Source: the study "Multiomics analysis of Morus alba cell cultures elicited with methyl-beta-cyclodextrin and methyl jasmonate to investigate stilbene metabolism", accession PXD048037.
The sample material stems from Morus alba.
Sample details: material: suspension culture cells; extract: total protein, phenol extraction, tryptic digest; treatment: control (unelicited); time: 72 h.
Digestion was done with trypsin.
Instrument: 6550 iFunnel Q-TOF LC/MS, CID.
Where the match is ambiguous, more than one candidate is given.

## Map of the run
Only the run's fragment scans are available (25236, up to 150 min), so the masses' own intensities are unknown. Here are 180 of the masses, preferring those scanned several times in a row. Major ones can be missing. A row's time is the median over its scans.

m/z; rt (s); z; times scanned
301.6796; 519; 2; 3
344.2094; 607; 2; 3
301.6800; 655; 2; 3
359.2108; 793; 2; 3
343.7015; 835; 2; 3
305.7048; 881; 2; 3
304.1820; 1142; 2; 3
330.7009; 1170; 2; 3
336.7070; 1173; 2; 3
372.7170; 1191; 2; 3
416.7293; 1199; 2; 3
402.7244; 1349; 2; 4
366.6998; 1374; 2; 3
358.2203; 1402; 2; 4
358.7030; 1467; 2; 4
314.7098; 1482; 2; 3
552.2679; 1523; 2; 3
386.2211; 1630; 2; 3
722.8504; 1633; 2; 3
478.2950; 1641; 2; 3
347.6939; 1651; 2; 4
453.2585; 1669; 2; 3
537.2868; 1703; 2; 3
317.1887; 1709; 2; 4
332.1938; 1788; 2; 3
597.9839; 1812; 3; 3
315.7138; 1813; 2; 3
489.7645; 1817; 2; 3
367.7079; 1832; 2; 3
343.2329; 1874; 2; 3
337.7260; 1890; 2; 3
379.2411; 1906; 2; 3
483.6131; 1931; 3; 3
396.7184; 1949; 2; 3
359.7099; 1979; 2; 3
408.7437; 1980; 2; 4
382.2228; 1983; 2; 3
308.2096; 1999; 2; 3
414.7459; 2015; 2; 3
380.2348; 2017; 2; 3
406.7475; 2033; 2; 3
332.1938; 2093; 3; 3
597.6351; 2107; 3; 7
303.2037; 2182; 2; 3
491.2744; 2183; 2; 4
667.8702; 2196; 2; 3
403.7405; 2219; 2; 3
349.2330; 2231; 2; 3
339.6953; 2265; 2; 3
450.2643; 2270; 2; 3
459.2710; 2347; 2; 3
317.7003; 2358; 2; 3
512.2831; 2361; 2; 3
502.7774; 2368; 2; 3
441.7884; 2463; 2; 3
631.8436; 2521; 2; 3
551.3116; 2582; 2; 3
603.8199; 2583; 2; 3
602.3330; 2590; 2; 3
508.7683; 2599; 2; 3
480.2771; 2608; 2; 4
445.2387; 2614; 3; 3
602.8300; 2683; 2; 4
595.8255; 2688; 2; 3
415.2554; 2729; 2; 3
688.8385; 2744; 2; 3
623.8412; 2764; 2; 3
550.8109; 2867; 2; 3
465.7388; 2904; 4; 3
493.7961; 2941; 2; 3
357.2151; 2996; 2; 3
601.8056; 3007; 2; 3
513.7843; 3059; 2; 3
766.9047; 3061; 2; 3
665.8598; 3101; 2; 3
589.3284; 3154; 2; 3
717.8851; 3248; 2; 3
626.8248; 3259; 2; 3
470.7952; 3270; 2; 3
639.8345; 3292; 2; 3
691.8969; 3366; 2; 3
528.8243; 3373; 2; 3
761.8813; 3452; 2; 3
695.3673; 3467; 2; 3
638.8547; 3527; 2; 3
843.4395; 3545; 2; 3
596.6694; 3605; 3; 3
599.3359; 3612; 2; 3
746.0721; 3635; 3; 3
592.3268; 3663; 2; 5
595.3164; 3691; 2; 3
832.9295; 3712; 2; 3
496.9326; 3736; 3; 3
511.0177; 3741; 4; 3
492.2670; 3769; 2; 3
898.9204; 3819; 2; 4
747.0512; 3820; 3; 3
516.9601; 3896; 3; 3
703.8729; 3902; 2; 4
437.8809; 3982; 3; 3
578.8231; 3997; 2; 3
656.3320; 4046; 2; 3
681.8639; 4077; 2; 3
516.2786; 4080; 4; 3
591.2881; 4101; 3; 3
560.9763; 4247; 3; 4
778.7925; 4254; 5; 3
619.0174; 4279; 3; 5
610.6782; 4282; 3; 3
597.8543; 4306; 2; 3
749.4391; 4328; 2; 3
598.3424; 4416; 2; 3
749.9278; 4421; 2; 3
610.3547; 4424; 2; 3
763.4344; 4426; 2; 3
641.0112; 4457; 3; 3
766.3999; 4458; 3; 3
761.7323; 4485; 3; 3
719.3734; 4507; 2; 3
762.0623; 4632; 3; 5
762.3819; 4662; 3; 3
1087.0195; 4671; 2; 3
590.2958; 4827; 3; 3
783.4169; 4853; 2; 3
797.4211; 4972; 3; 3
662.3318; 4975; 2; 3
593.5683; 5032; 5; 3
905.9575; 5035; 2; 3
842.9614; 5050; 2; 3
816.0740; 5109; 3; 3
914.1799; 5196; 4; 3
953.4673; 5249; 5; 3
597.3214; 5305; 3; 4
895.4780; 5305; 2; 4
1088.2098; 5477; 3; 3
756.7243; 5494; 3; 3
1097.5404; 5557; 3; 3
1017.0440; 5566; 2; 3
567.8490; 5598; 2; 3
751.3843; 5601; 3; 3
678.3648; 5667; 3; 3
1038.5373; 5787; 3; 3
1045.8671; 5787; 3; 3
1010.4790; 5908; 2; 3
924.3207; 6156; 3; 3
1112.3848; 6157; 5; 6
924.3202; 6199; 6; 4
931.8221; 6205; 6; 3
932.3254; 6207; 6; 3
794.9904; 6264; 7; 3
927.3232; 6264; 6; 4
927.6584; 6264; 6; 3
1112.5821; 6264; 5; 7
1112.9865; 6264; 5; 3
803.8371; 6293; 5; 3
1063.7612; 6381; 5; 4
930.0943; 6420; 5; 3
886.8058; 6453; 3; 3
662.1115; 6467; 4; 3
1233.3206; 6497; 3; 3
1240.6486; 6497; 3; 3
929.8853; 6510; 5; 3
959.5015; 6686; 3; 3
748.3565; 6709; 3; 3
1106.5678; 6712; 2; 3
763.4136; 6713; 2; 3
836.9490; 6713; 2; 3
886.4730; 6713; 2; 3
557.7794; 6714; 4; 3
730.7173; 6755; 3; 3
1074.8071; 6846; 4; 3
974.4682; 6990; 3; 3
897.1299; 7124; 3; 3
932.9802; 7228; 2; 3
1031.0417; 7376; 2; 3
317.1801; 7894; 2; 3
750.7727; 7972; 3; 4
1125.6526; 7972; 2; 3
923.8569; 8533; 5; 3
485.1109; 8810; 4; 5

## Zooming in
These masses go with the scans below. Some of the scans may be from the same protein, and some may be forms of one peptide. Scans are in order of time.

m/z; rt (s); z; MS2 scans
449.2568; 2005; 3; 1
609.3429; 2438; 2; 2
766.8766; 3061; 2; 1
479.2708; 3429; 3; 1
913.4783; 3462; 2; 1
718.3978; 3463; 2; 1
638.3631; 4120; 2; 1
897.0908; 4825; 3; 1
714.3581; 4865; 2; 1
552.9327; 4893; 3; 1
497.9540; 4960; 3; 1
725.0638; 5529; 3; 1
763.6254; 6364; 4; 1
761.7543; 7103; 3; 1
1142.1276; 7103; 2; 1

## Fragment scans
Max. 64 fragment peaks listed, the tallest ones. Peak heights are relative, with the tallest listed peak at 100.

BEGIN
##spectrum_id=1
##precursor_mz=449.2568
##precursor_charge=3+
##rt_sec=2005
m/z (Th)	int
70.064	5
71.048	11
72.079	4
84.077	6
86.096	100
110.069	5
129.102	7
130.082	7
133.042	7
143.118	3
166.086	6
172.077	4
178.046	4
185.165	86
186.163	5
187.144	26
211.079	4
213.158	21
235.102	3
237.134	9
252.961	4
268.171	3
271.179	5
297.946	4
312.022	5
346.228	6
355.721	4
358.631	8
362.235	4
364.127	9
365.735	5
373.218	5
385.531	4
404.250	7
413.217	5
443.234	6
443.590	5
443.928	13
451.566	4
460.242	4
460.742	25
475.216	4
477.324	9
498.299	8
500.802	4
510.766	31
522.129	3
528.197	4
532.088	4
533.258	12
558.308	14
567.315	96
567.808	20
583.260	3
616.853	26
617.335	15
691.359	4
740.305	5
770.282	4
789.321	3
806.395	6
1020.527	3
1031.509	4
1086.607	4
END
Fragment ions: 362.24 y3, 691.36 y6, 806.40 y7, 460.24 y8²⁺, 1020.53 y9, 510.77 y9²⁺, 567.32 y10²⁺, 616.85 y11²⁺, 213.16 b2, 129.10 y1-H2O, 558.31 y10-H2O²⁺, 185.17 a2, 443.59 parent-NH3³⁺, 72.08 imm(V), 86.10 imm(L/I)
What it could be:
- IVLTIDNQSSKK: 0.90

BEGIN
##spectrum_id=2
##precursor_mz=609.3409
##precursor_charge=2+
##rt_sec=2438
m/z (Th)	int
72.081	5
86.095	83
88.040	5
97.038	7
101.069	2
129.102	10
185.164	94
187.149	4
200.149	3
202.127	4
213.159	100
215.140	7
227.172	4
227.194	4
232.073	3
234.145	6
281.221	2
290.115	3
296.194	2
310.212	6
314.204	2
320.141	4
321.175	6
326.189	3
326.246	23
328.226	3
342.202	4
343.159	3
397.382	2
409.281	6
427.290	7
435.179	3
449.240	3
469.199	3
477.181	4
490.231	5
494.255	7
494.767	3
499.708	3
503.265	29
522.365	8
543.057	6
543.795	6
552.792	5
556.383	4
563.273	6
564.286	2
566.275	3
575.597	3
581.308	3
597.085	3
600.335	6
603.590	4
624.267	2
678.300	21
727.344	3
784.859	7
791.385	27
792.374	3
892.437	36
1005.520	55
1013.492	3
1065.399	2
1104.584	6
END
Against scan 1, this peptide measures about 128.08 Da lighter. The peaks in common include that scan's b2. Moved by the same mass, divided by the ion's charge: that scan's y6 to 563.27 (y5 here), y7 to 678.30 (y6 here), y9 to 892.44 (y8 here), y10²⁺ to 503.27 (y9²⁺ here).
Fragment ions: 234.15 y2, 321.18 y3, 449.24 y4, 563.27 y5, 678.30 y6, 791.39 y7, 892.44 y8, 1005.52 y9, 503.27 y9²⁺, 1104.58 y10, 552.79 y10²⁺, 213.16 b2, 326.25 b3, 427.29 b4, 129.10 y1-H2O, 494.26 y9-H2O²⁺, 543.80 y10-H2O²⁺, 409.28 b4-H2O, 522.37 b5-H2O, 185.16 a2, 600.34 parent-H2O²⁺, 215.14 internal-LT, 296.19 internal-VLT-H2O, 314.20 internal-VLT, 343.16 internal-IDN, 72.08 imm(V), 86.10 imm(L/I), 88.04 imm(D), 101.07 imm(Q)
What it could be:
- IVLTIDNQSSK: 0.99

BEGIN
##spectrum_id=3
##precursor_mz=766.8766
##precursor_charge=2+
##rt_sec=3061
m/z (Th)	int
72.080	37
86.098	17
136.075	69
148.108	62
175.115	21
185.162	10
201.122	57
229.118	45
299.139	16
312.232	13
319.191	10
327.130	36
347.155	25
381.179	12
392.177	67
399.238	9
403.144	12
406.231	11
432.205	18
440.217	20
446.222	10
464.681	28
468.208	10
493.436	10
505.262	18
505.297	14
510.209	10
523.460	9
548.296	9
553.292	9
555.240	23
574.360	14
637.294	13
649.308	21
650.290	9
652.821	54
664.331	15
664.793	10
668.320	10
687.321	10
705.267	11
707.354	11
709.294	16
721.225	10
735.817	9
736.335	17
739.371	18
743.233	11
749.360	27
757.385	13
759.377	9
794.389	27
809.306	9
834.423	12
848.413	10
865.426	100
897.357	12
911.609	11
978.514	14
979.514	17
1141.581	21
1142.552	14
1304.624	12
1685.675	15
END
Fragment ions: 406.23 y4, 505.30 y5, 707.35 y7, 794.39 y8, 865.43 y9, 978.51 y10, 1141.58 y11, 1304.62 y12, 652.82 y12²⁺, 229.12 b2, 392.18 b3, 555.24 b4, 668.32 b5, 739.37 b6, 848.41 y9-NH3, 201.12 a2, 440.22 internal-IYY, 72.08 imm(V), 86.10 imm(L/I), 136.08 imm(Y), 979.51 y10 13C
What it could be:
- DIYYIASDSVTSAK: 0.99

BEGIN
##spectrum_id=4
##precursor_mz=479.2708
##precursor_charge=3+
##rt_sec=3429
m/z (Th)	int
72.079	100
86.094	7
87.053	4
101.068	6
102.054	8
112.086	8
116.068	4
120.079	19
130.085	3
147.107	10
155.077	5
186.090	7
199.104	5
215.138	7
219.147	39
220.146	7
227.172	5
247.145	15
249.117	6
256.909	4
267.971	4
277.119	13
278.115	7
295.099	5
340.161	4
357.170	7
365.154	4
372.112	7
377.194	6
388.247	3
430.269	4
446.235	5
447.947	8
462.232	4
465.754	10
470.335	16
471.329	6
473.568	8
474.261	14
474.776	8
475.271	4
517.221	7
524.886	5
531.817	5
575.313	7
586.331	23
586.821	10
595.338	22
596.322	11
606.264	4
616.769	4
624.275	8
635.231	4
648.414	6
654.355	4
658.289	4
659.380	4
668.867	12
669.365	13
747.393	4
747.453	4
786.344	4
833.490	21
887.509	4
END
Fragment ions: 470.34 y4, 833.49 y7, 595.34 y10²⁺, 668.87 y11²⁺, 247.15 b2, 130.09 y1-NH3, 465.75 y8-NH3²⁺, 586.33 y10-H2O²⁺, 586.82 y10-NH3²⁺, 219.15 a2, 277.12 internal-FE, 72.08 imm(V), 102.05 imm(E), 120.08 imm(F), 669.37 y11²⁺ 13C
What it could be:
- VFEINPEHPIIK: 0.90

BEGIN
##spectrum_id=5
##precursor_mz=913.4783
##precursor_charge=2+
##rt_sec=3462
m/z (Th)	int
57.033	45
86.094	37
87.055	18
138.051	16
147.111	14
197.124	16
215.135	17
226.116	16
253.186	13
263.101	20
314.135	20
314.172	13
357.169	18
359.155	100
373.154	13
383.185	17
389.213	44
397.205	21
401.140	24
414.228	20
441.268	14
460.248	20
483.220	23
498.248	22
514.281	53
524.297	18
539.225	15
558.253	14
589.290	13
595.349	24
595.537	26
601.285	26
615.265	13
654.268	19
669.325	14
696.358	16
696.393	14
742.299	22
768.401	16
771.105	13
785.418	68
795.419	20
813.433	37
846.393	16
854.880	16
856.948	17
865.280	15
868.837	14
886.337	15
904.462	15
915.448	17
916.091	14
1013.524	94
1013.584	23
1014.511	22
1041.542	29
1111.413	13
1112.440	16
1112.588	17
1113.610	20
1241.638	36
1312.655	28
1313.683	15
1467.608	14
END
Fragment ions: 147.11 y1, 389.21 y4, 460.25 y5, 589.29 y6, 785.42 y8, 1013.52 y10, 1112.59 y11, 1241.64 y12, 1312.66 y13, 856.95 y17²⁺, 514.28 b5, 813.43 b8, 1041.54 b10, 768.40 y8-NH3, 696.36 b7-H2O, 795.42 b8-H2O, 904.46 parent-H2O²⁺, 314.17 internal-LEA, 397.21 internal-PVEA, 86.09 imm(L/I)
What it could be:
- LGTLEAEVVEPVEAGGQK: 0.98

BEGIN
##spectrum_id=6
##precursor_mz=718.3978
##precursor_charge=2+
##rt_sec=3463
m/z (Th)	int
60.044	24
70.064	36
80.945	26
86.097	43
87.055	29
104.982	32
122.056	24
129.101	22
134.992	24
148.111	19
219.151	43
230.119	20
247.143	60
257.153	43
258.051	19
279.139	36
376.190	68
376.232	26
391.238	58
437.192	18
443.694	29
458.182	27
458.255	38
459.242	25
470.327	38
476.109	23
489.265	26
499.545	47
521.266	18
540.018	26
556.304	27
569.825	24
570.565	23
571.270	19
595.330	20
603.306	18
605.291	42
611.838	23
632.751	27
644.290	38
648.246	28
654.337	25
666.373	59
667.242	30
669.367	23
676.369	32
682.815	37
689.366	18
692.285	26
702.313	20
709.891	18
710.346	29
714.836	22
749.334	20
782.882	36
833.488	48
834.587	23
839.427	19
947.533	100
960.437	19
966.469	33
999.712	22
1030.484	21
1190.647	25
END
The same neutral mass as scan 4, at another charge. Recurring here: that scan's b2, y4, y7 and y10²⁺.
Fragment ions: 470.33 y4, 833.49 y7, 947.53 y8, 595.33 y10²⁺, 247.14 b2, 376.19 b3, 489.27 b4, 603.31 b5, 966.47 b8, 129.10 y1-H2O, 219.15 a2, 709.89 parent-NH3²⁺, 70.06 imm(P), 86.10 imm(L/I), 87.06 imm(N)
What it could be:
- VFEINPEHPIIK: 0.90

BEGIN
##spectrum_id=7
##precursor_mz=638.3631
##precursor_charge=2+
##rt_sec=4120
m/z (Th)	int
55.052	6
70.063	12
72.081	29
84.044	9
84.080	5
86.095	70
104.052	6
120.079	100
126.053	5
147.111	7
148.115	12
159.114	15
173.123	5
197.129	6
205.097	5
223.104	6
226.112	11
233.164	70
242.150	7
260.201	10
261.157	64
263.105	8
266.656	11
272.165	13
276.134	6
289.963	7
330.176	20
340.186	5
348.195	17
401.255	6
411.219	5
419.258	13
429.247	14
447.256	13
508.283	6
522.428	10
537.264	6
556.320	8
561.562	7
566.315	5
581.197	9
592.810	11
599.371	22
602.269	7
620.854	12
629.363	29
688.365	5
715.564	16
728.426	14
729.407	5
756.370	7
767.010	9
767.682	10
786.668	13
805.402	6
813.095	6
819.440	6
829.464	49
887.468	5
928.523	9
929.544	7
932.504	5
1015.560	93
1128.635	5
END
Fragment ions: 147.11 y1, 260.20 y2, 599.37 y5, 728.43 y6, 829.46 y7, 928.52 y8, 1015.56 y9, 508.28 y9²⁺, 1128.64 y10, 261.16 b2, 348.20 b3, 447.26 b4, 556.32 y10-NH3²⁺, 330.18 b3-H2O, 429.25 b4-H2O, 233.16 a2, 629.36 parent-H2O²⁺, 340.19 internal-PEL, 70.06 imm(P), 72.08 imm(V), 84.04 imm(E-H2O), 84.08 imm(K-NH3), 86.10 imm(L/I), 120.08 imm(F)
What it could be:
- FLSVTEPELLK: 0.99

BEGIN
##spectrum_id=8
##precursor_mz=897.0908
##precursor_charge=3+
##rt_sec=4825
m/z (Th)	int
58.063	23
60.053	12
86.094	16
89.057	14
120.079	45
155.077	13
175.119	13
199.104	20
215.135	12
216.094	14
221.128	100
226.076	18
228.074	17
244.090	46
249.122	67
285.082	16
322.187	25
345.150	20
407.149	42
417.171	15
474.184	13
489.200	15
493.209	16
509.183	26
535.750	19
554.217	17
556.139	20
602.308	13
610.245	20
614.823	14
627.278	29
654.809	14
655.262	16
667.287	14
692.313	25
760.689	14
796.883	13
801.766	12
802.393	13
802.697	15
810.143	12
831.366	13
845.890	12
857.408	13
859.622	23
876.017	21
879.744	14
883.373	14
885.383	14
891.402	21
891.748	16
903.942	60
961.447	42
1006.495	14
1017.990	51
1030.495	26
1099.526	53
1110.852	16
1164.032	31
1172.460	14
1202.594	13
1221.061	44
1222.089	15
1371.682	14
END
Fragment ions: 175.12 y1, 322.19 y2, 903.94 y16²⁺, 961.45 y17²⁺, 1017.99 y18²⁺, 1099.53 y19²⁺, 1164.03 y20²⁺, 1221.06 y21²⁺, 249.12 b2, 655.26 b5, 883.37 b7, 345.15 b3-H2O, 221.13 a2, 627.28 a5, 891.40 parent-NH3³⁺, 244.09 internal-NE, 86.09 imm(L/I), 120.08 imm(F)
What it could be:
- TFNEYLDPIASSHFTTEGEVEFR: 0.90

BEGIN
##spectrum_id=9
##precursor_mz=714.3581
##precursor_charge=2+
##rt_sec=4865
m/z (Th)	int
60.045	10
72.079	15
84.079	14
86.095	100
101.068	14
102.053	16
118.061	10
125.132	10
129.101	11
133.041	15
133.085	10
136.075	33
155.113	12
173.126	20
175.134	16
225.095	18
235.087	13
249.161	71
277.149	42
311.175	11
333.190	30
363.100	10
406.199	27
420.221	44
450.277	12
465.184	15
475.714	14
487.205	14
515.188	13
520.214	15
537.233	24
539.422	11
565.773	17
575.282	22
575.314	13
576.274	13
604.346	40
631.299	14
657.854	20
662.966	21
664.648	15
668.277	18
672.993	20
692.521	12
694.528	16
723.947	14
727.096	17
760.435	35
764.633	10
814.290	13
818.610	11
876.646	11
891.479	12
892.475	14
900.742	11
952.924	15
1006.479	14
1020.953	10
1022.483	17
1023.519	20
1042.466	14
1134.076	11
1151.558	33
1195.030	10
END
Fragment ions: 333.19 y2, 420.22 y3, 604.35 y5, 760.44 y7, 891.48 y8, 1151.56 y10, 576.27 y10²⁺, 277.15 b2, 406.20 b3, 537.23 b4, 668.28 b5, 129.10 y1-H2O, 249.16 a2, 60.05 imm(S), 72.08 imm(V), 84.08 imm(K-NH3), 86.10 imm(L/I), 136.08 imm(Y)
What it could be:
- IYEMMGVALSWK: 0.99

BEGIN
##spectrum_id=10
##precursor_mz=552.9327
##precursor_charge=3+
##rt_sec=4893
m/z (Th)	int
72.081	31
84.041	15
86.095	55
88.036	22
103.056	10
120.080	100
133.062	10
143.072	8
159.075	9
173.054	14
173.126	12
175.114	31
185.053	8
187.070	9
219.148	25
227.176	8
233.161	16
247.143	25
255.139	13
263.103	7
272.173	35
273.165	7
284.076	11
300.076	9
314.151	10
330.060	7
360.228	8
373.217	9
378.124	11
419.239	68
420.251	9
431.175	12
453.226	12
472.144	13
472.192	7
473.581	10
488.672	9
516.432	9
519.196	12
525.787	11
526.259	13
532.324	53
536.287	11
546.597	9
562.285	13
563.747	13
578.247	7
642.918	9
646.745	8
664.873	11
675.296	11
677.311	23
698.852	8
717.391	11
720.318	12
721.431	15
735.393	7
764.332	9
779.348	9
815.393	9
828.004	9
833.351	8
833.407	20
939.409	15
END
Fragment ions: 272.17 y2, 419.24 y3, 532.32 y4, 833.41 y7, 247.14 b2, 360.23 b3, 562.29 b5, 677.31 b6, 939.41 b8, 219.15 a2, 159.08 internal-GE-CO, 173.05 internal-DG, 187.07 internal-GE, 263.10 internal-DF, 431.18 internal-ISDD, 72.08 imm(V), 86.10 imm(L/I), 120.08 imm(F)
What it could be:
- VFISDDFDGELFPR: 0.99

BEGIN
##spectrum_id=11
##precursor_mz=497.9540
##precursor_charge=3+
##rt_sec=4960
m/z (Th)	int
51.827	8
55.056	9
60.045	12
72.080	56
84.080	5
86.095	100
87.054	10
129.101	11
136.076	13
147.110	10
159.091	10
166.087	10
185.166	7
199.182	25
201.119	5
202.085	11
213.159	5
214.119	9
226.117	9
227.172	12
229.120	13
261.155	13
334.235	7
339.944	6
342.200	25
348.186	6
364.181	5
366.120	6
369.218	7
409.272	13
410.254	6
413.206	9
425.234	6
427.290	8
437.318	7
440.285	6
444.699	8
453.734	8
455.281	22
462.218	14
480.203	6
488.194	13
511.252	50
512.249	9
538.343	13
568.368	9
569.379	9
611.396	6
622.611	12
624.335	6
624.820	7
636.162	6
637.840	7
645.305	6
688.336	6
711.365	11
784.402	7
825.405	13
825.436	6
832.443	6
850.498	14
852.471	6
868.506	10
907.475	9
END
Fragment ions: 147.11 y1, 261.16 y2, 348.19 y3, 511.25 y4, 624.34 y5, 711.37 y6, 825.41 y7, 413.21 y7²⁺, 227.17 b2, 342.20 b3, 455.28 b4, 568.37 b5, 868.51 b8, 129.10 y1-H2O, 166.09 y3-NH3²⁺, 453.73 y8-H2O²⁺, 624.82 y11-NH3²⁺, 850.50 b8-H2O, 199.18 a2, 427.29 a4, 185.17 internal-IV-CO, 213.16 internal-IV, 214.12 internal-VN, 440.29 internal-LIVN, 60.05 imm(S), 72.08 imm(V), 84.08 imm(K-NH3), 86.10 imm(L/I), 87.05 imm(N), 136.08 imm(Y)
What it could be:
- LLDLIVNSLYSNK: 0.99

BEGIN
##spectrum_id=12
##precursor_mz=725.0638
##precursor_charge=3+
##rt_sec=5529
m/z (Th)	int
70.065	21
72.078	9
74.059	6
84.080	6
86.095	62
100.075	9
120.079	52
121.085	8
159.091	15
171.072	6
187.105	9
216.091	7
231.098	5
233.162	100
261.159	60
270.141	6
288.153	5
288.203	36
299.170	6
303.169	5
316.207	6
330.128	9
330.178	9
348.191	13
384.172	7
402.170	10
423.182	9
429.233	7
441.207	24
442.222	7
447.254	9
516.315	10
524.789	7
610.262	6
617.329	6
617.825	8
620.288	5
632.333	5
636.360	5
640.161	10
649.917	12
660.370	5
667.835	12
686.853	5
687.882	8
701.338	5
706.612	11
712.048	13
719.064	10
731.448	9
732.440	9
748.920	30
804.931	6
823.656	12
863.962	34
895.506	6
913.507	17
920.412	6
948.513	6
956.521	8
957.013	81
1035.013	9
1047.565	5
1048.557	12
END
Relative to scan 7, this peptide measures about 897.46 Da heavier. The peaks in common include scan 7's b2, b3 and b4. Shifted by that mass, divided by the ion's charge: that scan's y9²⁺ to 957.01 (y17²⁺ here).
Fragment ions: 288.20 y2, 516.32 y4, 748.92 y13²⁺, 863.96 y15²⁺, 913.51 y16²⁺, 957.01 y17²⁺, 261.16 b2, 348.19 b3, 447.25 b4, 804.93 y14-NH3²⁺, 948.51 y17-NH3²⁺, 330.18 b3-H2O, 233.16 a2, 719.06 parent-H2O³⁺, 187.11 internal-SV, 231.10 internal-TE, 288.15 internal-SVT, 70.07 imm(P), 72.08 imm(V), 74.06 imm(T), 84.08 imm(K-NH3), 86.10 imm(L/I), 120.08 imm(F)
What it could be:
- FLSVTEPELLKDAVDLDIR: 0.90

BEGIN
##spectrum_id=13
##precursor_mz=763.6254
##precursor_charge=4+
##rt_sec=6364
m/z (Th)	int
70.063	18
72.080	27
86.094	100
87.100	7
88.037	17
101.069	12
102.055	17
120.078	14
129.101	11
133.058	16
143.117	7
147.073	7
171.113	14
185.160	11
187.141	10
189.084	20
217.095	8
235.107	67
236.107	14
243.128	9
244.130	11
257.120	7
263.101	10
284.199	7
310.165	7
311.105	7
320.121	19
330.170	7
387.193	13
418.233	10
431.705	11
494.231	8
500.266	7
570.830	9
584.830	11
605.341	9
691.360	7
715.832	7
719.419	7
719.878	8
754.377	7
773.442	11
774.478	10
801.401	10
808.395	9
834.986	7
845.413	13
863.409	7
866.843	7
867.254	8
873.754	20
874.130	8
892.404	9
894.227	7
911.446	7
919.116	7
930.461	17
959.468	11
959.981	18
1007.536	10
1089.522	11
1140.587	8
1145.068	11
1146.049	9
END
Fragment ions: 418.23 y4, 845.41 y15²⁺, 959.47 y17²⁺, 1145.07 y20²⁺, 801.40 y21³⁺, 263.10 b2, 320.12 b3, 930.46 b25³⁺, 129.10 y1-H2O, 244.13 y2-H2O, 808.40 y14-NH3²⁺, 235.11 a2, 72.08 imm(V), 86.09 imm(L/I), 102.06 imm(E), 120.08 imm(F)
What it could be:
- DFGIDTLIEEDLGSDWDKVVFTHGVDK picked at isotope +1: 0.70

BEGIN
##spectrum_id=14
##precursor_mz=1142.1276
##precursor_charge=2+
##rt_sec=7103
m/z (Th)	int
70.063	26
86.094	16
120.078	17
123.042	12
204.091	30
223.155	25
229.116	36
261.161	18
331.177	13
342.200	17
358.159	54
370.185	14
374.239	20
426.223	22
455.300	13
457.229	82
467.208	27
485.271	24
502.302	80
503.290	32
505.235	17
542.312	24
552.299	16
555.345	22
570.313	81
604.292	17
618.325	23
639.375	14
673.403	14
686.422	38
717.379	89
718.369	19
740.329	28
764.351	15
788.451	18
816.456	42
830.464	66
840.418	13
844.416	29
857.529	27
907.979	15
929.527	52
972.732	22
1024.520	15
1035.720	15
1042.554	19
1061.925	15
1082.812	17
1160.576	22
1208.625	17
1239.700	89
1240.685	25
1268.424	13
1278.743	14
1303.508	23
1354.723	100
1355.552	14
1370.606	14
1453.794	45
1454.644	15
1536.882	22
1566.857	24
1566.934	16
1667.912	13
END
Fragment ions: 374.24 y3, 502.30 y4, 686.42 y6, 1239.70 y11, 1354.72 y12, 1453.79 y13, 1566.86 y14, 229.12 b2, 358.16 b3, 457.23 b4, 570.31 b5, 717.38 b6, 830.46 b7, 929.53 b8, 485.27 y4-NH3, 552.30 b5-H2O, 261.16 internal-LF, 342.20 internal-LEV, 70.06 imm(P), 86.09 imm(L/I)
What it could be:
- DLEVLFLVDPIDEVAIQNLK: 0.99

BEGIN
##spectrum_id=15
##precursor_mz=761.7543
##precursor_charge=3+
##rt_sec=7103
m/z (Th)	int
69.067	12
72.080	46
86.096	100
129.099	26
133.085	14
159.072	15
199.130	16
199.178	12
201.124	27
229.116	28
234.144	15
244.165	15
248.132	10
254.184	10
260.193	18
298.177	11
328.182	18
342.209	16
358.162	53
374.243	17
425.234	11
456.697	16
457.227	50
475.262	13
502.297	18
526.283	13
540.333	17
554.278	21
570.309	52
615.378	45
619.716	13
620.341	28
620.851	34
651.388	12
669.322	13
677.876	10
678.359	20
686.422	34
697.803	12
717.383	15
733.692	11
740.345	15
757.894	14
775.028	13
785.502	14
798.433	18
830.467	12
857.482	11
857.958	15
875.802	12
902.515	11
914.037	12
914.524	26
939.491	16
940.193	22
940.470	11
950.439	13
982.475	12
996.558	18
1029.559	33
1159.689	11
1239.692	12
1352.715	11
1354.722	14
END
Same neutral mass as scan 14, at another charge and at about the same time. Recurring here: scan 14's b5, b6, b7, y3, y4, y6, y11 and y12.
Fragment ions: 260.19 y2, 374.24 y3, 502.30 y4, 615.38 y5, 686.42 y6, 785.50 y7, 914.52 y8, 1029.56 y9, 1239.69 y11, 620.34 y11²⁺, 1354.72 y12, 677.88 y12²⁺, 857.48 y15²⁺, 229.12 b2, 358.16 b3, 457.23 b4, 570.31 b5, 717.38 b6, 830.47 b7, 201.12 a2, 72.08 imm(V), 86.10 imm(L/I)
What it could be:
- DLEVLFLVDPIDEVAIQNLK: 0.99

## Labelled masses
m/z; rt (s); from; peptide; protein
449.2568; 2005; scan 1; IVLTIDNQSSKK; Patellin-3 (W9RNQ0)
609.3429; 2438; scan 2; IVLTIDNQSSK; Patellin-3 (W9RNQ0)
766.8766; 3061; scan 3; DIYYIASDSVTSAK; Heat shock protein 90 (W9SBQ7)
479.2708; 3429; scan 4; VFEINPEHPIIK; Heat shock protein 90 (W9SBQ7)
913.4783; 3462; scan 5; LGTLEAEVVEPVEAGGQK; Heat shock protein 90 (W9SBQ7)
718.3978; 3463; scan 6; VFEINPEHPIIK; Heat shock protein 90 (W9SBQ7)
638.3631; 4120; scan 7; FLSVTEPELLK; Heat shock protein 90 (W9SBQ7)
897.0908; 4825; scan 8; TFNEYLDPIASSHFTTEGEVEFR; Heat shock protein 90 (W9SBQ7)
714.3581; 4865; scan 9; IYEMMGVALSWK; Heat shock protein 90 (W9SBQ7)
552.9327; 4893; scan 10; VFISDDFDGELFPR; Heat shock protein 90 (W9SBQ7)
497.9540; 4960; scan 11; LLDLIVNSLYSNK; Heat shock protein 90 (W9SBQ7)
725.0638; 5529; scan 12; FLSVTEPELLKDAVDLDIR; Heat shock protein 90 (W9SBQ7)
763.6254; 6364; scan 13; DFGIDTLIEEDLGSDWDKVVFTHGVDK picked at isotope +1 (uncertain); Patellin-3 (W9RNQ0), if the peptide is right
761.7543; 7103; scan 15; DLEVLFLVDPIDEVAIQNLK; Heat shock protein 90 (W9SBQ7)
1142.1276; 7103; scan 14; DLEVLFLVDPIDEVAIQNLK; Heat shock protein 90 (W9SBQ7)

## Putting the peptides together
- Scans 1 and 2: 2 peptides of Patellin-3 (L484_008304, W9RNQ0, Morus notabilis). These scans cover residues 610-621 of its 635 residues. Scan 13 may belong here too.
- Scans 3, 4, 5, 6, 7, 8, 9, 10, 11, 12, 14 and 15: 10 peptides of Heat shock protein 90 (L484_020019, W9SBQ7, Morus notabilis). These scans cover residues 104-116, 136-154, 376-398, 429-442, 554-567, 579-598, 695-706, 750-761 and 778-795 of its 795 residues.